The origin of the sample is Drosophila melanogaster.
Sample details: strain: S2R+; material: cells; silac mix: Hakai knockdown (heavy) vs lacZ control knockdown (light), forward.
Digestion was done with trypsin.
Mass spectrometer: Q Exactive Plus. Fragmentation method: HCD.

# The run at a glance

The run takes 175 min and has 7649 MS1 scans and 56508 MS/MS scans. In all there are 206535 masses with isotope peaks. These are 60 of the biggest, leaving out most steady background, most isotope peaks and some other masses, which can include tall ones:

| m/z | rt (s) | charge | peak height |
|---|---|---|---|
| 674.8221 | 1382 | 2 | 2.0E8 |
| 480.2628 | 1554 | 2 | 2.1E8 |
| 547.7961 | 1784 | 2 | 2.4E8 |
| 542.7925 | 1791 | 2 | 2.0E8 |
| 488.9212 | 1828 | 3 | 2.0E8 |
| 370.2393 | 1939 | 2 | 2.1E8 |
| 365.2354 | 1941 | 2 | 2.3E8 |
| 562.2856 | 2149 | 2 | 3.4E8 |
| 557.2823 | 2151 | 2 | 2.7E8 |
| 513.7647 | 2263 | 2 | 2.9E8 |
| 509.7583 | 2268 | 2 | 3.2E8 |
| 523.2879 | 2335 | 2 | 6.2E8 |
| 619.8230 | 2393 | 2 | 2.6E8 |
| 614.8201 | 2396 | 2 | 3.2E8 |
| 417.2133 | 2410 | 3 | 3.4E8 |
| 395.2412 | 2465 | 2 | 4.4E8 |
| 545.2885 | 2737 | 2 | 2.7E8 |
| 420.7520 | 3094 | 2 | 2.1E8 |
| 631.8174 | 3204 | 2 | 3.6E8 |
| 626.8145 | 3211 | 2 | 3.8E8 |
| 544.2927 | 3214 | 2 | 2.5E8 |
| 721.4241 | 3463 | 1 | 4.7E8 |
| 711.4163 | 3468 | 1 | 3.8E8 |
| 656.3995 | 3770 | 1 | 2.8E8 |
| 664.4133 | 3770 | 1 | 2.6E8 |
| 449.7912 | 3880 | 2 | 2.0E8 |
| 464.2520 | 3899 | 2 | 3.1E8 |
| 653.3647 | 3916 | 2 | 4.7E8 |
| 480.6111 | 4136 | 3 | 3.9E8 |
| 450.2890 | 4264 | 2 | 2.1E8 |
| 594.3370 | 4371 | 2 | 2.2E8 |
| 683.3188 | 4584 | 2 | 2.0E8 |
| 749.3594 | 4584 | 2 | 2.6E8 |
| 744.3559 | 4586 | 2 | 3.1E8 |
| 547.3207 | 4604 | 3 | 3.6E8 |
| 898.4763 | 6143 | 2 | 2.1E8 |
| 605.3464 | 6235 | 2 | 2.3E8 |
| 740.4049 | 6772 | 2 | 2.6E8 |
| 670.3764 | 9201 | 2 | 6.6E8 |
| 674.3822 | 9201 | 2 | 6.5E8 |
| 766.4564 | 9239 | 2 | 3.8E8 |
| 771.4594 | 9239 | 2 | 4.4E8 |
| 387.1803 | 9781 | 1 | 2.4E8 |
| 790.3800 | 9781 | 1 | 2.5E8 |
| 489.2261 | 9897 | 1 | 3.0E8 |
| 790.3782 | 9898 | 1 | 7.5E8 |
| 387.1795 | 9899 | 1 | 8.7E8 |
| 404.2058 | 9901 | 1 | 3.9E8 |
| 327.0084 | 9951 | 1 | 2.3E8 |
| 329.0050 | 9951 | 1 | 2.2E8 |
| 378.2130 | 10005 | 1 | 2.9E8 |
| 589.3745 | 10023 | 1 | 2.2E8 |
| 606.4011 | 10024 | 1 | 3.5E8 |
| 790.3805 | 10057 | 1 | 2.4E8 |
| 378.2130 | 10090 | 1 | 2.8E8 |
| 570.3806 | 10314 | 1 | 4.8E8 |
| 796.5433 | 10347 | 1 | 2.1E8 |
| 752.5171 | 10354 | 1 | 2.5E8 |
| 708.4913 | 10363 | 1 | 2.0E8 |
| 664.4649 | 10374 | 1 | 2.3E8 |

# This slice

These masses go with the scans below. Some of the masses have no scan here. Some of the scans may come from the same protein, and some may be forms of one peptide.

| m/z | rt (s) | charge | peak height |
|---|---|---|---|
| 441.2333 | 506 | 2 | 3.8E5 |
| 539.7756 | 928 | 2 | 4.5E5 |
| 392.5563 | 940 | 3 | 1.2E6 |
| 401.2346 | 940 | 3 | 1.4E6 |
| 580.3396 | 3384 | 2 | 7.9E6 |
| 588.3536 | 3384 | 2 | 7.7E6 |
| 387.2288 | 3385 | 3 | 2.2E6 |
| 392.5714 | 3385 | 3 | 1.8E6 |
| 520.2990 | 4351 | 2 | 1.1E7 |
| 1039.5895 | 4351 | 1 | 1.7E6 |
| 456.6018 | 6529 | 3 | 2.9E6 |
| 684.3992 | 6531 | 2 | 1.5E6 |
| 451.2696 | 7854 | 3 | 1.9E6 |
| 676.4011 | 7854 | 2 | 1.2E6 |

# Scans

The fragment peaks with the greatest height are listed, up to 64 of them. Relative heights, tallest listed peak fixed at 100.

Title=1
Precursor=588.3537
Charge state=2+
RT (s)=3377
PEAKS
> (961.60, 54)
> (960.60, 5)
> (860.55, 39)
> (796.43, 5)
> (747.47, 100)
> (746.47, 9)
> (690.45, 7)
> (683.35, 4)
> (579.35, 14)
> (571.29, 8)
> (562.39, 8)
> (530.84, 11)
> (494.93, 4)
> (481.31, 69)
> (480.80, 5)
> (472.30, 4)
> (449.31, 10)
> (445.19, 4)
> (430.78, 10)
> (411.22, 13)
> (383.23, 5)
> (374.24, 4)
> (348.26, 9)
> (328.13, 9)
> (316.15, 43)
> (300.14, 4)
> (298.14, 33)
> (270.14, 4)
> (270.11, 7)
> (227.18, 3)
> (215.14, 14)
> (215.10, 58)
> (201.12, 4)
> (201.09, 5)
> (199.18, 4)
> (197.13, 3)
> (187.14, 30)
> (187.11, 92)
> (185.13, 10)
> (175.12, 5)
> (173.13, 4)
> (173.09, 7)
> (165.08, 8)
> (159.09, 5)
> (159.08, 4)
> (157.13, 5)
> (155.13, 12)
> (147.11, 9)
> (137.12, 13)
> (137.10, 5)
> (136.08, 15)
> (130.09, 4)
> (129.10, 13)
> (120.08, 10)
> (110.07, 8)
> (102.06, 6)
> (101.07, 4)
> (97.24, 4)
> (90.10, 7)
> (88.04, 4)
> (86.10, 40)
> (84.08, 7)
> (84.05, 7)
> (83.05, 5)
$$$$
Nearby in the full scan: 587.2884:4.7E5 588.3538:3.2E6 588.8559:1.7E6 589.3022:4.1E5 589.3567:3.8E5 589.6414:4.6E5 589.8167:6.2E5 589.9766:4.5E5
Peak annotations:
  155.13 y1
  348.26 y3
  449.31 y4
  562.39 y5
  690.45 y6
  747.47 y7
  374.24 y7++
  860.55 y8
  430.78 y8++
  961.60 y9
  481.31 y9++
  530.84 y10++
  215.10 b2
  316.15 b3
  137.12 y1-H2O
  472.30 y9-H2O++
  298.14 b3-H2O
  411.22 b4-H2O
  88.04 a1
  187.11 a2
  579.35 prec-H2O++
  159.08 internal TG
  173.13 internal VT-CO
  187.14 internal TI-CO
  197.13 internal TI-H2O
  201.12 internal VT
  215.14 internal TI
  84.05 imm. Q-NH3
  86.10 imm. L/I
  101.07 imm. Q
Plausible peptides:
  DVTIGQLTGK[Label:13C(6)15N(2)]K[Label:13C(6)15N(2)] - 0.99
From: Signal recognition particle subunit SRP68 (Srp68, Q9VSS2)

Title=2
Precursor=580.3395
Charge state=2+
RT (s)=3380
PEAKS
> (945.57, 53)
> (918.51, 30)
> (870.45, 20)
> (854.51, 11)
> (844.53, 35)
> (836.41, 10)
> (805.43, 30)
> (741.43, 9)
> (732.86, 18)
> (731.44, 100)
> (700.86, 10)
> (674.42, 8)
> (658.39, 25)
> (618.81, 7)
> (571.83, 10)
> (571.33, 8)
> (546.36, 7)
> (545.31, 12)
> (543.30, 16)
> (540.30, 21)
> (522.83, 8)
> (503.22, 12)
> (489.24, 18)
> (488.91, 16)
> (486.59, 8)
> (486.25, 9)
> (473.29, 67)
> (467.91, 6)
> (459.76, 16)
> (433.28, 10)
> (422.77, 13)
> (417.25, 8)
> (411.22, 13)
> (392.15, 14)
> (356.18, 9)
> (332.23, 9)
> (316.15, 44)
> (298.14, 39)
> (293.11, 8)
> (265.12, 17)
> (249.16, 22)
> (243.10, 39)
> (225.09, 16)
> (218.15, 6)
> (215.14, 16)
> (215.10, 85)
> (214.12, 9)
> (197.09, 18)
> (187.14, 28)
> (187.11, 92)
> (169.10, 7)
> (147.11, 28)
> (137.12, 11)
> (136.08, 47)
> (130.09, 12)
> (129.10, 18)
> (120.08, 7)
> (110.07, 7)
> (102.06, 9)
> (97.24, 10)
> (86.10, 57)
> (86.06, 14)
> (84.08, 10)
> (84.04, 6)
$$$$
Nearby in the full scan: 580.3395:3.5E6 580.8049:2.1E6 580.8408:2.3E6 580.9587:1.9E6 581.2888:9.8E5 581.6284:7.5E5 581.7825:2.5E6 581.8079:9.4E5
Compared with scan 1, this peptide measures about 16.03 Da lighter. Shared peaks include that scan's b2 and b3. Shifted by that mass: that scan's y3 to 332.23, y4 to 433.28, y5 to 546.36, y6 to 674.42, y7 to 731.44.
Peak annotations:
  147.11 y1
  332.23 y3
  433.28 y4
  546.36 y5
  674.42 y6
  731.44 y7
  844.53 y8
  422.77 y8++
  945.57 y9
  473.29 y9++
  522.83 y10++
  215.10 b2
  316.15 b3
  486.25 b5
  129.10 y1-H2O
  130.09 y1-NH3
  197.09 b2-H2O
  298.14 b3-H2O
  411.22 b4-H2O
  187.11 a2
  571.33 prec-H2O++
  187.14 internal TI-CO
  215.14 internal TI
  84.04 imm. Q-NH3
  84.08 imm. K-NH3
  86.10 imm. L/I
  571.83 prec-H2O++ isotope
Plausible peptides:
  DVTIGQLTGKK - 0.99
From: Signal recognition particle subunit SRP68 (Srp68, Q9VSS2)

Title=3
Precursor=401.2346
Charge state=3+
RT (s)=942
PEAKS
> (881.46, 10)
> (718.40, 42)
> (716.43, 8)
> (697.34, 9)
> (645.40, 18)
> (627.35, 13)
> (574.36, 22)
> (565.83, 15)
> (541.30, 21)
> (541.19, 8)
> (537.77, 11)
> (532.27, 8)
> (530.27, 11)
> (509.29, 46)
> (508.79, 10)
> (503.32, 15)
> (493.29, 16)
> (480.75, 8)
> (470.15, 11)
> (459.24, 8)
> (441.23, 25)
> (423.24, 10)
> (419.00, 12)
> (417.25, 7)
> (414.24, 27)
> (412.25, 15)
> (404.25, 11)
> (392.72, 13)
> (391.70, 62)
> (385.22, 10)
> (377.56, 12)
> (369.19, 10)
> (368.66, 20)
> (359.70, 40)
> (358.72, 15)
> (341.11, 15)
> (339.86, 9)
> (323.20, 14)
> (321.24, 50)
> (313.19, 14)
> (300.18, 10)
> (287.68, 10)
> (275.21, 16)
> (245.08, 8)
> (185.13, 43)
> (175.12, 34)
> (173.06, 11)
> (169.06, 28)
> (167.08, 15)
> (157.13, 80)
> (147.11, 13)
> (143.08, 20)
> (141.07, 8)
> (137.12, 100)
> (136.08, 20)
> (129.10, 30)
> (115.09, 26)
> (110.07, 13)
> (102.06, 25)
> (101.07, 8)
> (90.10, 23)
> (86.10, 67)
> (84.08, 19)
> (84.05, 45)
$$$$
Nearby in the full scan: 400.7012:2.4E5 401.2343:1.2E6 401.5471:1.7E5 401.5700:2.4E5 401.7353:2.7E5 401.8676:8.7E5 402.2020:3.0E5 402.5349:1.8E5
Peak annotations:
  493.29 y4
  718.40 y6
  359.70 y6++
  339.86 y8+++
  565.83 y9++
  377.56 y9+++
  185.13 b2
  321.24 b3
  881.46 b8
  441.23 b8++
  509.29 b9++
  157.13 a2
  84.05 imm. Q-NH3
  86.10 imm. L/I
  101.07 imm. Q
  136.08 imm. Y
Plausible peptides:
  ALK[Label:13C(6)15N(2)]YPQGDK[Label:13C(6)15N(2)]R[Label:13C(6)15N(4)] - 0.99
From: Signal recognition particle subunit SRP68 (Srp68, Q9VSS2)

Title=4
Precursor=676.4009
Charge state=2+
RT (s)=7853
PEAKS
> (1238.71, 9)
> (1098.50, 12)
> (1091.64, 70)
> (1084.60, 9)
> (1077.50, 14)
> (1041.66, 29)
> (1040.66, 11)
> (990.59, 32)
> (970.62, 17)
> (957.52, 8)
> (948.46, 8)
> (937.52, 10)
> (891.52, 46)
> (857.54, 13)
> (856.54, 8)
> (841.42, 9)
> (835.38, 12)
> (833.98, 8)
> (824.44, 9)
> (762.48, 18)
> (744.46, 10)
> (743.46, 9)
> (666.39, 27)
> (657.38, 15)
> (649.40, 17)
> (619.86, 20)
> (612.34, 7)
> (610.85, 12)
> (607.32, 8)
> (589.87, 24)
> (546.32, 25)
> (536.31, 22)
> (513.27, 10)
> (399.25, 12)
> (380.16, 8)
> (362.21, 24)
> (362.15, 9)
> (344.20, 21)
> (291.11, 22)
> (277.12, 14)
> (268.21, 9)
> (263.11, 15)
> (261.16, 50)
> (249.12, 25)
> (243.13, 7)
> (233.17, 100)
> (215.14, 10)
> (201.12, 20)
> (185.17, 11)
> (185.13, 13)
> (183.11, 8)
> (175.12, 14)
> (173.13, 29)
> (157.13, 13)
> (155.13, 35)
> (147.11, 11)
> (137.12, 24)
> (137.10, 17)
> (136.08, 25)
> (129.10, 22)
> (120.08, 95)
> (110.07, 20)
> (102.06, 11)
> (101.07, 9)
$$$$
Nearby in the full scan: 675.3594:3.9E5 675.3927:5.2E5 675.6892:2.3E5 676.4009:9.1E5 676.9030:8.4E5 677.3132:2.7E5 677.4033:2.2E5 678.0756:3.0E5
Peak annotations:
  155.13 y1
  268.21 y2
  399.25 y3
  536.31 y4
  649.40 y5
  762.48 y6
  891.52 y7
  990.59 y8
  1091.64 y9
  546.32 y9++
  1238.71 y10
  619.86 y10++
  261.16 b2
  362.21 b3
  1084.60 b9
  137.12 y1-H2O
  610.85 y10-H2O++
  344.20 b3-H2O
  233.17 a2
  173.13 internal TV-CO
  183.11 internal TV-H2O
  201.12 internal TV
  215.14 internal EI-CO
  243.13 internal EI
  249.12 internal FT
  102.06 imm. E
  110.07 imm. H
  120.08 imm. F
Plausible peptides:
  IFTVEILHMIK[Label:13C(6)15N(2)] - 0.99
From: Signal recognition particle subunit SRP68 (Srp68, Q9VSS2)

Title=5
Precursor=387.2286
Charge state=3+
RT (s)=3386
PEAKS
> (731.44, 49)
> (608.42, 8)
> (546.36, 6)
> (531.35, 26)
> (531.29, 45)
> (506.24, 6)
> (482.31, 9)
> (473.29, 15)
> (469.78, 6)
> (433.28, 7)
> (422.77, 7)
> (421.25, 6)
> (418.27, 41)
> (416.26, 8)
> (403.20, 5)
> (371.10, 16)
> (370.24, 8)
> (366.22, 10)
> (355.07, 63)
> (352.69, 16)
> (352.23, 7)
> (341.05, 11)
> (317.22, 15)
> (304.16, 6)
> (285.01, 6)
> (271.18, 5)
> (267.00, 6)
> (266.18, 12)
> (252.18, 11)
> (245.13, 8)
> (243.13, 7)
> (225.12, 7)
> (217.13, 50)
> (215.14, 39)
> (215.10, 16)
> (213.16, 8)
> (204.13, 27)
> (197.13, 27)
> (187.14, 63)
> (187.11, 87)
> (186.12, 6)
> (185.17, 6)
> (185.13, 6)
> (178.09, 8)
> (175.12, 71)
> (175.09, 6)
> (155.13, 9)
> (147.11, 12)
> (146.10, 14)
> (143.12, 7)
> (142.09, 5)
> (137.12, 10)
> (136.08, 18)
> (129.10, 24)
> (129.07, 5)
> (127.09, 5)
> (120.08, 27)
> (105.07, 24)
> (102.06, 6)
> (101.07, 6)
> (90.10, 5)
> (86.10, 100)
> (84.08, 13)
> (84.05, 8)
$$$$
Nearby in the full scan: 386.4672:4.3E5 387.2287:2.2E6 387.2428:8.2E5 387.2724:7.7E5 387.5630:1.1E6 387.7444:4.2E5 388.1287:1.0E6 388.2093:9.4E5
Same neutral mass as scan 2, in a different charge state and at about the same time. Recurring here: scan 2's b2, y1, y4, y5, y7, y8++ and y9++.
Peak annotations:
  147.11 y1
  433.28 y4
  546.36 y5
  731.44 y7
  366.22 y7++
  422.77 y8++
  473.29 y9++
  215.10 b2
  129.10 y1-H2O
  187.11 a2
  84.05 imm. Q-NH3
  84.08 imm. K-NH3
  86.10 imm. L/I
  101.07 imm. Q
Plausible peptides:
  DVTIGQLTGKK - 0.85
  DVTIGQLTKGK - 0.10
From: Signal recognition particle subunit SRP68 (Srp68, Q9VSS2)

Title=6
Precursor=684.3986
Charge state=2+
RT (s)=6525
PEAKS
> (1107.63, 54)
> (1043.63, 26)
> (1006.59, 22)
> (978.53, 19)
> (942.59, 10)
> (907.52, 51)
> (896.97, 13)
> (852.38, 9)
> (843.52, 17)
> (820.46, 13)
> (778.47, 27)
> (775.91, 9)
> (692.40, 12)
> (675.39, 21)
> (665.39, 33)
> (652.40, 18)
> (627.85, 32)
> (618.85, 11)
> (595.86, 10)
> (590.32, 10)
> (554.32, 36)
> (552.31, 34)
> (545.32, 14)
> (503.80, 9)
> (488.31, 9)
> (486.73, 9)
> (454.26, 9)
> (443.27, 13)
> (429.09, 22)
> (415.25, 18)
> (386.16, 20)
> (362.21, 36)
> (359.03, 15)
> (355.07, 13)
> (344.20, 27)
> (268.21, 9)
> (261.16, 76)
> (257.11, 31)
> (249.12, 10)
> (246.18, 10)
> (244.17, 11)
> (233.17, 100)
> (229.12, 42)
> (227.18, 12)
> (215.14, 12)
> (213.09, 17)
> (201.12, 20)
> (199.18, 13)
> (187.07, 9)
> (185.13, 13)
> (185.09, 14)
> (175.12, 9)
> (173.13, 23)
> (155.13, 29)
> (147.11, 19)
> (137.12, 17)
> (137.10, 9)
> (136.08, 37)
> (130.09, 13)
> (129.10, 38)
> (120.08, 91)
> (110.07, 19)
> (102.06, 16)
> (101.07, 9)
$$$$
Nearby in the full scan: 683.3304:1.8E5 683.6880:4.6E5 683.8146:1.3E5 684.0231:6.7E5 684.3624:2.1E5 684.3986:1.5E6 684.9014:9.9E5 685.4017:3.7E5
Relative to scan 4, the neutral mass is about 16.00 Da heavier. Recurring here: scan 4's b2, b3, y1 and y2. Moved by the same mass: that scan's y3 to 415.25, y4 to 552.31, y5 to 665.39, y6 to 778.47, y7 to 907.52.
Peak annotations:
  155.13 y1
  268.21 y2
  415.25 y3
  552.31 y4
  665.39 y5
  778.47 y6
  907.52 y7
  454.26 y7++
  1006.59 y8
  503.80 y8++
  1107.63 y9
  554.32 y9++
  627.85 y10++
  261.16 b2
  362.21 b3
  590.32 b5
  137.12 y1-H2O
  488.31 y4-CH4SO
  843.52 y7-CH4SO
  942.59 y8-CH4SO
  1043.63 y9-CH4SO
  545.32 y9-H2O++
  595.86 y10-CH4SO++
  618.85 y10-H2O++
  344.20 b3-H2O
  443.27 b4-H2O
  233.17 a2
  652.40 prec-CH4SO++
  675.39 prec-H2O++
  173.13 internal TV-CO
  199.18 internal IL-CO
  201.12 internal TV
  227.18 internal IL
  229.12 internal VE
  249.12 internal FT
  102.06 imm. E
  110.07 imm. H
  120.08 imm. F
Plausible peptides:
  IFTVEILHM[Oxidation]IK[Label:13C(6)15N(2)] - 0.99
From: Signal recognition particle subunit SRP68 (Srp68, Q9VSS2)

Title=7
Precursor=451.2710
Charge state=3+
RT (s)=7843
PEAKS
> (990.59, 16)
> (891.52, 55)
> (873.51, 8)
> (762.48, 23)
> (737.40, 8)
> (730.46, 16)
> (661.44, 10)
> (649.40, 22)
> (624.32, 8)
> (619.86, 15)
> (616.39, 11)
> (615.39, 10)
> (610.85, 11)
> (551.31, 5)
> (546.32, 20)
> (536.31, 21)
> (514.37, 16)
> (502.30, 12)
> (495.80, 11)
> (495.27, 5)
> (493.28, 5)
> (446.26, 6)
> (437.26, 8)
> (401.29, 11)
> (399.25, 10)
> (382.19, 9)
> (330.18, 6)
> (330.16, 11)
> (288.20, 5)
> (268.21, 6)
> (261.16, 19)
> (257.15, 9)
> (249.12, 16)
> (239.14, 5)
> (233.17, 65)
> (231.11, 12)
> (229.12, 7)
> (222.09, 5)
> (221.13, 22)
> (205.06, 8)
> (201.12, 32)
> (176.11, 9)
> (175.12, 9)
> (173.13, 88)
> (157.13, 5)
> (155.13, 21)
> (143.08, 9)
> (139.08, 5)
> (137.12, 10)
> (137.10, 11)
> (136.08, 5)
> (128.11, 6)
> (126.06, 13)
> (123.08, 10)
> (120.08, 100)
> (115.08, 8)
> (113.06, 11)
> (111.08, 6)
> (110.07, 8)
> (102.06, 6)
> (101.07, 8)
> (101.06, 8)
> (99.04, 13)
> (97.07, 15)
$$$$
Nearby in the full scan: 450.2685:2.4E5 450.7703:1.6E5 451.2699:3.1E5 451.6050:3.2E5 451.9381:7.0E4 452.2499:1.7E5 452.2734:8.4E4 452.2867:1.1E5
Same neutral mass as scan 4, in a different charge state and at about the same time. Recurring here: that scan's y3, y4, y5, y6, y7, y8, y9++ and y10++.
Peak annotations:
  155.13 y1
  268.21 y2
  399.25 y3
  536.31 y4
  649.40 y5
  762.48 y6
  891.52 y7
  446.26 y7++
  990.59 y8
  495.80 y8++
  546.32 y9++
  619.86 y10++
  261.16 b2
  137.12 y1-H2O
  873.51 y7-H2O
  437.26 y7-H2O++
  610.85 y10-H2O++
  233.17 a2
  173.13 internal TV-CO
  201.12 internal TV
  221.13 internal FT-CO
  229.12 internal VE
  231.11 internal FT-H2O
  249.12 internal FT
  330.16 internal TVE
  382.19 internal LHM
  493.28 internal EILH
  495.27 internal ILHM
  102.06 imm. E
  110.07 imm. H
  120.08 imm. F
Plausible peptides:
  IFTVEILHMIK[Label:13C(6)15N(2)] - 0.99
From: Signal recognition particle subunit SRP68 (Srp68, Q9VSS2)

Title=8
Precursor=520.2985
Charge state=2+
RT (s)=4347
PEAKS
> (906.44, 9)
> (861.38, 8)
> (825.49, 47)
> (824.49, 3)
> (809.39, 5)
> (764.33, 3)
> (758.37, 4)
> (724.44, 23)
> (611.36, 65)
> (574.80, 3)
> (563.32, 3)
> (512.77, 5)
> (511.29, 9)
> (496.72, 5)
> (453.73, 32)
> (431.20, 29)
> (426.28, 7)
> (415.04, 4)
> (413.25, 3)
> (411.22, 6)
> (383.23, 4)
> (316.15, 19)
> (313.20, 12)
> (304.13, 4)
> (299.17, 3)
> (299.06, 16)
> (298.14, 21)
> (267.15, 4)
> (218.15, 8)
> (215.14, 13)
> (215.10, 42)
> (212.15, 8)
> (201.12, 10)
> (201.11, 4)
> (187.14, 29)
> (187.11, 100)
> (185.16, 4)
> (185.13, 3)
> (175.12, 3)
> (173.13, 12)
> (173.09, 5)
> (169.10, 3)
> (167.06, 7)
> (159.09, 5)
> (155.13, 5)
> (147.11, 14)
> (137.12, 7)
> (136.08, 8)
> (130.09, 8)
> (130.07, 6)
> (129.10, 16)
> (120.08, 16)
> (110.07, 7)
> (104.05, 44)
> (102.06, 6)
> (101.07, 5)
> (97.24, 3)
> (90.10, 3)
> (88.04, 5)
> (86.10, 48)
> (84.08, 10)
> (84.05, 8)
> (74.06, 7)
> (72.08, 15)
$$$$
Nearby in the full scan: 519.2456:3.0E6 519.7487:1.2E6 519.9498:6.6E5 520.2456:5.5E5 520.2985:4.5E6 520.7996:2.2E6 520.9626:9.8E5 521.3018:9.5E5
Against scan 1, this peptide measures about 136.11 Da lighter. Shared peaks include that scan's b2, b3 and y1. Shifted by that mass: that scan's y3 to 212.15 (y2 here), y4 to 313.20 (y3 here), y5 to 426.28 (y4 here), y7 to 611.36 (y6 here), y8 to 724.44 (y7 here).
Peak annotations:
  155.13 y1
  212.15 y2
  313.20 y3
  426.28 y4
  611.36 y6
  724.44 y7
  825.49 y8
  413.25 y8++
  215.10 b2
  316.15 b3
  137.12 y1-H2O
  298.14 b3-H2O
  411.22 b4-H2O
  88.04 a1
  187.11 a2
  511.29 prec-H2O++
  173.13 internal VT-CO
  187.14 internal TI-CO
  201.12 internal VT
  215.14 internal TI
  299.17 internal IGQ
  72.08 imm. V
  74.06 imm. T
  84.05 imm. Q-NH3
  86.10 imm. L/I
  101.07 imm. Q
Plausible peptides:
  DVTIGQLTGK[Label:13C(6)15N(2)] - 0.99
From: Signal recognition particle subunit SRP68 (Srp68, Q9VSS2)

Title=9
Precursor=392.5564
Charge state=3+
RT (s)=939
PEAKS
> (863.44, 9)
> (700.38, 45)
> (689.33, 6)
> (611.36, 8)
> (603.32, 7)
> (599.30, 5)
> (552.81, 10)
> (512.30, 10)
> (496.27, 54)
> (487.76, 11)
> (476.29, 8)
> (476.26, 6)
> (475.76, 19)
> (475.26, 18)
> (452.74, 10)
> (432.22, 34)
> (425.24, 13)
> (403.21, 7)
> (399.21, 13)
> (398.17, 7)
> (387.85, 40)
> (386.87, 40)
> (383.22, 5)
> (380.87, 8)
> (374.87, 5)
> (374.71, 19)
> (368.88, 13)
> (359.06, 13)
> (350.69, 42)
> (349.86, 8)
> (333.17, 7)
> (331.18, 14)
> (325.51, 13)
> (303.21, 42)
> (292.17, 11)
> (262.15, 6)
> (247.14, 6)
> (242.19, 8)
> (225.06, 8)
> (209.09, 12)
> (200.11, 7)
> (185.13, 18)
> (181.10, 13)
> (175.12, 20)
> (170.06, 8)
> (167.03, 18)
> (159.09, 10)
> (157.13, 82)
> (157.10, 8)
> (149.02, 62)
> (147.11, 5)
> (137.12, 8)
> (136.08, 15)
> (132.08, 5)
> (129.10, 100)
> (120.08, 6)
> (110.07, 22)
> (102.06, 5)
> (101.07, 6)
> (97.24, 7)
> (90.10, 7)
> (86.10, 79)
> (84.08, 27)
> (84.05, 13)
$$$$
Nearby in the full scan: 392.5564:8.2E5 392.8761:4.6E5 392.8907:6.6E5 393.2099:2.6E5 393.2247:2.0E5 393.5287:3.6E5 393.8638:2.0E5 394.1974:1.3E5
Against scan 3, the neutral mass is about 26.03 Da lighter. Recurring here: that scan's b2. Moved by the same mass, divided by the ion's charge: that scan's y8+++ to 331.18, y9++ to 552.81, y9+++ to 368.88.
Peak annotations:
  175.12 y1
  303.21 y2
  475.26 y4
  603.32 y5
  700.38 y6
  350.69 y6++
  863.44 y7
  432.22 y7++
  496.27 y8++
  331.18 y8+++
  552.81 y9++
  368.88 y9+++
  185.13 b2
  476.29 b4
  487.76 y8-NH3++
  157.13 a2
  242.19 internal LK
  292.17 internal KY
  398.17 internal PQGD
  84.05 imm. Q-NH3
  84.08 imm. K-NH3
  86.10 imm. L/I
  101.07 imm. Q
  136.08 imm. Y
Plausible peptides:
  ALKYPQGDKR - 0.99
From: Signal recognition particle subunit SRP68 (Srp68, Q9VSS2)

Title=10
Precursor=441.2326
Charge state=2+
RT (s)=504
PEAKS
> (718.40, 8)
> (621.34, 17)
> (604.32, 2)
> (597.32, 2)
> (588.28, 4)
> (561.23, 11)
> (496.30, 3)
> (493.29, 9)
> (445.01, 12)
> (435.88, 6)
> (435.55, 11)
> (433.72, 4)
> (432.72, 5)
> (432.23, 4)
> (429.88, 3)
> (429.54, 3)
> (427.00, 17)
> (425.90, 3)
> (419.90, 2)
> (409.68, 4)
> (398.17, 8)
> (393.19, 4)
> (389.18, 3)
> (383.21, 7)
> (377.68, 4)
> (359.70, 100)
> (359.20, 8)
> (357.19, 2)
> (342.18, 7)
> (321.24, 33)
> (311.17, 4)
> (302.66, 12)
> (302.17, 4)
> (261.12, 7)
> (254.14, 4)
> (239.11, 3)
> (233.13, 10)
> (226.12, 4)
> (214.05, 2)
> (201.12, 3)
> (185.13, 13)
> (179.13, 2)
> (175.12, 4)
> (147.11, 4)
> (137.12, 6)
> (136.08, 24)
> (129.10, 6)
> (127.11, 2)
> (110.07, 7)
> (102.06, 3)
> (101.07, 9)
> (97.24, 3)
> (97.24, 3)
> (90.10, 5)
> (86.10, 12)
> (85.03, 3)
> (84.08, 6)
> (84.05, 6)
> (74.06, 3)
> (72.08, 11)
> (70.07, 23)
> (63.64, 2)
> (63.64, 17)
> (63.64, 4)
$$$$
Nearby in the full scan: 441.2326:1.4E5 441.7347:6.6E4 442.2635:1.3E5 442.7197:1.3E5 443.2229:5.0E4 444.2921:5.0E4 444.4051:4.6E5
Relative to scan 3, this peptide measures about 320.23 Da lighter. Shared peaks include that scan's y4, y6 and y6++. Shifted by that mass: scan 3's b8 to 561.23 (b5 here).
Peak annotations:
  185.13 y1
  321.24 y2
  493.29 y4
  621.34 y5
  311.17 y5++
  718.40 y6
  359.70 y6++
  261.12 b2
  389.18 b3
  561.23 b5
  604.32 y5-NH3
  302.17 y5-H2O++
  302.66 y5-NH3++
  233.13 a2
  432.23 prec-H2O++
  432.72 prec-NH3++
  226.12 internal PQ
  398.17 internal PQGD
  70.07 imm. P
  84.05 imm. Q-NH3
  101.07 imm. Q
  136.08 imm. Y
Plausible peptides:
  YPQGDK[Label:13C(6)15N(2)]R[Label:13C(6)15N(4)] - 0.95
From: Signal recognition particle subunit SRP68 (Srp68, Q9VSS2)

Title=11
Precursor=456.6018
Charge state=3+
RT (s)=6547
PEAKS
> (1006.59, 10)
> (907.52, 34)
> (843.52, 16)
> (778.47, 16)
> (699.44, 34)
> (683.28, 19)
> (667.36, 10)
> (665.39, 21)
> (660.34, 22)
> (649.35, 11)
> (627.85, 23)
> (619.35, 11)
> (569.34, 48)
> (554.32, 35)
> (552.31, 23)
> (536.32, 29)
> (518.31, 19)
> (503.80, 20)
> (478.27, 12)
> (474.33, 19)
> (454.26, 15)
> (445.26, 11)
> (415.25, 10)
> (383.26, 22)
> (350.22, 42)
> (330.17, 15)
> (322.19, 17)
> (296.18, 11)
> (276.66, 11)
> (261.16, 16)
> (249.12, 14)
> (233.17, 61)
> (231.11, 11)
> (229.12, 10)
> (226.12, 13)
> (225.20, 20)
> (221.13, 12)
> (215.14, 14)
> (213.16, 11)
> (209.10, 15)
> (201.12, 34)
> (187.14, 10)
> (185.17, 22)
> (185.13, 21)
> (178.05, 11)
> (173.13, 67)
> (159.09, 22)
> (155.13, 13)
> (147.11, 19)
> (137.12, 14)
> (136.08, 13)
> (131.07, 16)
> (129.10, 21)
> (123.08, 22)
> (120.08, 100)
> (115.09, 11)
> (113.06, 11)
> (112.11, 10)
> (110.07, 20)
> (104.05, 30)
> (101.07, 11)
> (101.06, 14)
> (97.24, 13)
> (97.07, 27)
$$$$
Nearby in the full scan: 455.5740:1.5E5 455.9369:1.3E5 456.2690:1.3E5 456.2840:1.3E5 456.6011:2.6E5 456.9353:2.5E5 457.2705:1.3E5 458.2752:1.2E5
Same neutral mass as scan 6, in a different charge state and at about the same time. Recurring here: that scan's y5, y6, y7, y7++, y8, y8++, y9++ and y10++.
Peak annotations:
  155.13 y1
  415.25 y3
  552.31 y4
  665.39 y5
  778.47 y6
  907.52 y7
  454.26 y7++
  1006.59 y8
  503.80 y8++
  554.32 y9++
  627.85 y10++
  261.16 b2
  137.12 y1-H2O
  843.52 y7-CH4SO
  445.26 y7-H2O++
  233.17 a2
  330.17 internal TVE
  104.05 imm. M
  110.07 imm. H
  120.08 imm. F
Plausible peptides:
  IFTVEILHM[Oxidation]IK[Label:13C(6)15N(2)] - 0.99
From: Signal recognition particle subunit SRP68 (Srp68, Q9VSS2)

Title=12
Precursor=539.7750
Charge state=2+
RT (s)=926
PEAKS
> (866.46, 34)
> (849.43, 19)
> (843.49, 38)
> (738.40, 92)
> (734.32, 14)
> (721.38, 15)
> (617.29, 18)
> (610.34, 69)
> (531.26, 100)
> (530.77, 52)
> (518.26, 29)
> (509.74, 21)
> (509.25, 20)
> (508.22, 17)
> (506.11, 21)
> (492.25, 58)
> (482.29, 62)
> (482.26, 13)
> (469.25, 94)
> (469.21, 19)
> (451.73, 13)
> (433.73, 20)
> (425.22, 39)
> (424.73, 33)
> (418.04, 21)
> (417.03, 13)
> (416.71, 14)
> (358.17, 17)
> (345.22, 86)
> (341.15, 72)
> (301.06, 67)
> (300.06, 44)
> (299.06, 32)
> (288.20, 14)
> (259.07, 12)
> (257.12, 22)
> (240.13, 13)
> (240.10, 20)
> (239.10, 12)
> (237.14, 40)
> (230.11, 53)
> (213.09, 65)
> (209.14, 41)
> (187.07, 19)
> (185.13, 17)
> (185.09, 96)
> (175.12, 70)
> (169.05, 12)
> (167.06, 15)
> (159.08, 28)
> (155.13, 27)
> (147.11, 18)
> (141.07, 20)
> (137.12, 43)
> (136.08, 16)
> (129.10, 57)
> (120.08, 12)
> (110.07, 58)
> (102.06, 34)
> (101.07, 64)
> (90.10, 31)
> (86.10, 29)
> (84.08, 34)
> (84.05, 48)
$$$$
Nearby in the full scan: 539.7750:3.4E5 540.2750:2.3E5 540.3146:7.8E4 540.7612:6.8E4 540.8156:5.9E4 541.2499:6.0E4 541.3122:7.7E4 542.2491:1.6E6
Peak annotations:
  175.12 y1
  288.20 y2
  345.22 y3
  482.29 y4
  610.34 y5
  738.40 y6
  866.46 y7
  433.73 y7++
  469.25 y8++
  213.09 b2
  341.15 b3
  469.21 b4
  734.32 b6
  721.38 y6-NH3
  849.43 y7-NH3
  425.22 y7-NH3++
  185.09 a2
  530.77 prec-H2O++
  531.26 prec-NH3++
  257.12 internal QQ
  84.05 imm. Q-NH3
  86.10 imm. L/I
  101.07 imm. Q
  110.07 imm. H
Plausible peptides:
  [Delta:H(2)C(2)]-DAQQQHGLR - 0.90
From: Signal recognition particle subunit SRP68 (Srp68, Q9VSS2)

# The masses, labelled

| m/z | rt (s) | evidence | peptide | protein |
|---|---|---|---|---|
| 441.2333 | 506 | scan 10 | YPQGDK[Label:13C(6)15N(2)]R[Label:13C(6)15N(4)] | Srp68 |
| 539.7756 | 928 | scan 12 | [Delta:H(2)C(2)]-DAQQQHGLR | Srp68 |
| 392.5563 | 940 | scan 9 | ALKYPQGDKR | Srp68 |
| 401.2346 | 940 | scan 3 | ALK[Label:13C(6)15N(2)]YPQGDK[Label:13C(6)15N(2)]R[Label:13C(6)15N(4)] | Srp68 |
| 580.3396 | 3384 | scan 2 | DVTIGQLTGKK | Srp68 |
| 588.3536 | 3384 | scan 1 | DVTIGQLTGK[Label:13C(6)15N(2)]K[Label:13C(6)15N(2)] | Srp68 |
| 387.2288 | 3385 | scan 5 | DVTIGQLTGKK | Srp68 |
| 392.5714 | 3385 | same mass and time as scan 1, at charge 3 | DVTIGQLTGK[Label:13C(6)15N(2)]K[Label:13C(6)15N(2)] | Srp68 |
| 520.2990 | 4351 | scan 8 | DVTIGQLTGK[Label:13C(6)15N(2)] | Srp68 |
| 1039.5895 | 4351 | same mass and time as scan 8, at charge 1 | DVTIGQLTGK[Label:13C(6)15N(2)] | Srp68 |
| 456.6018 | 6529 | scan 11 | IFTVEILHM[Oxidation]IK[Label:13C(6)15N(2)] | Srp68 |
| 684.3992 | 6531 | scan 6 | IFTVEILHM[Oxidation]IK[Label:13C(6)15N(2)] | Srp68 |
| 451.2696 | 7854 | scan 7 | IFTVEILHMIK[Label:13C(6)15N(2)] | Srp68 |
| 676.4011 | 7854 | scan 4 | IFTVEILHMIK[Label:13C(6)15N(2)] | Srp68 |

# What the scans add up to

- Scans 1, 2, 3, 4, 5, 6, 7, 8, 9, 10, 11 and 12: 6 peptides of Signal recognition particle subunit SRP68 (Srp68, Q9VSS2). These scans cover residues 28-47, 68-77 and 83-93 of its 604 residues.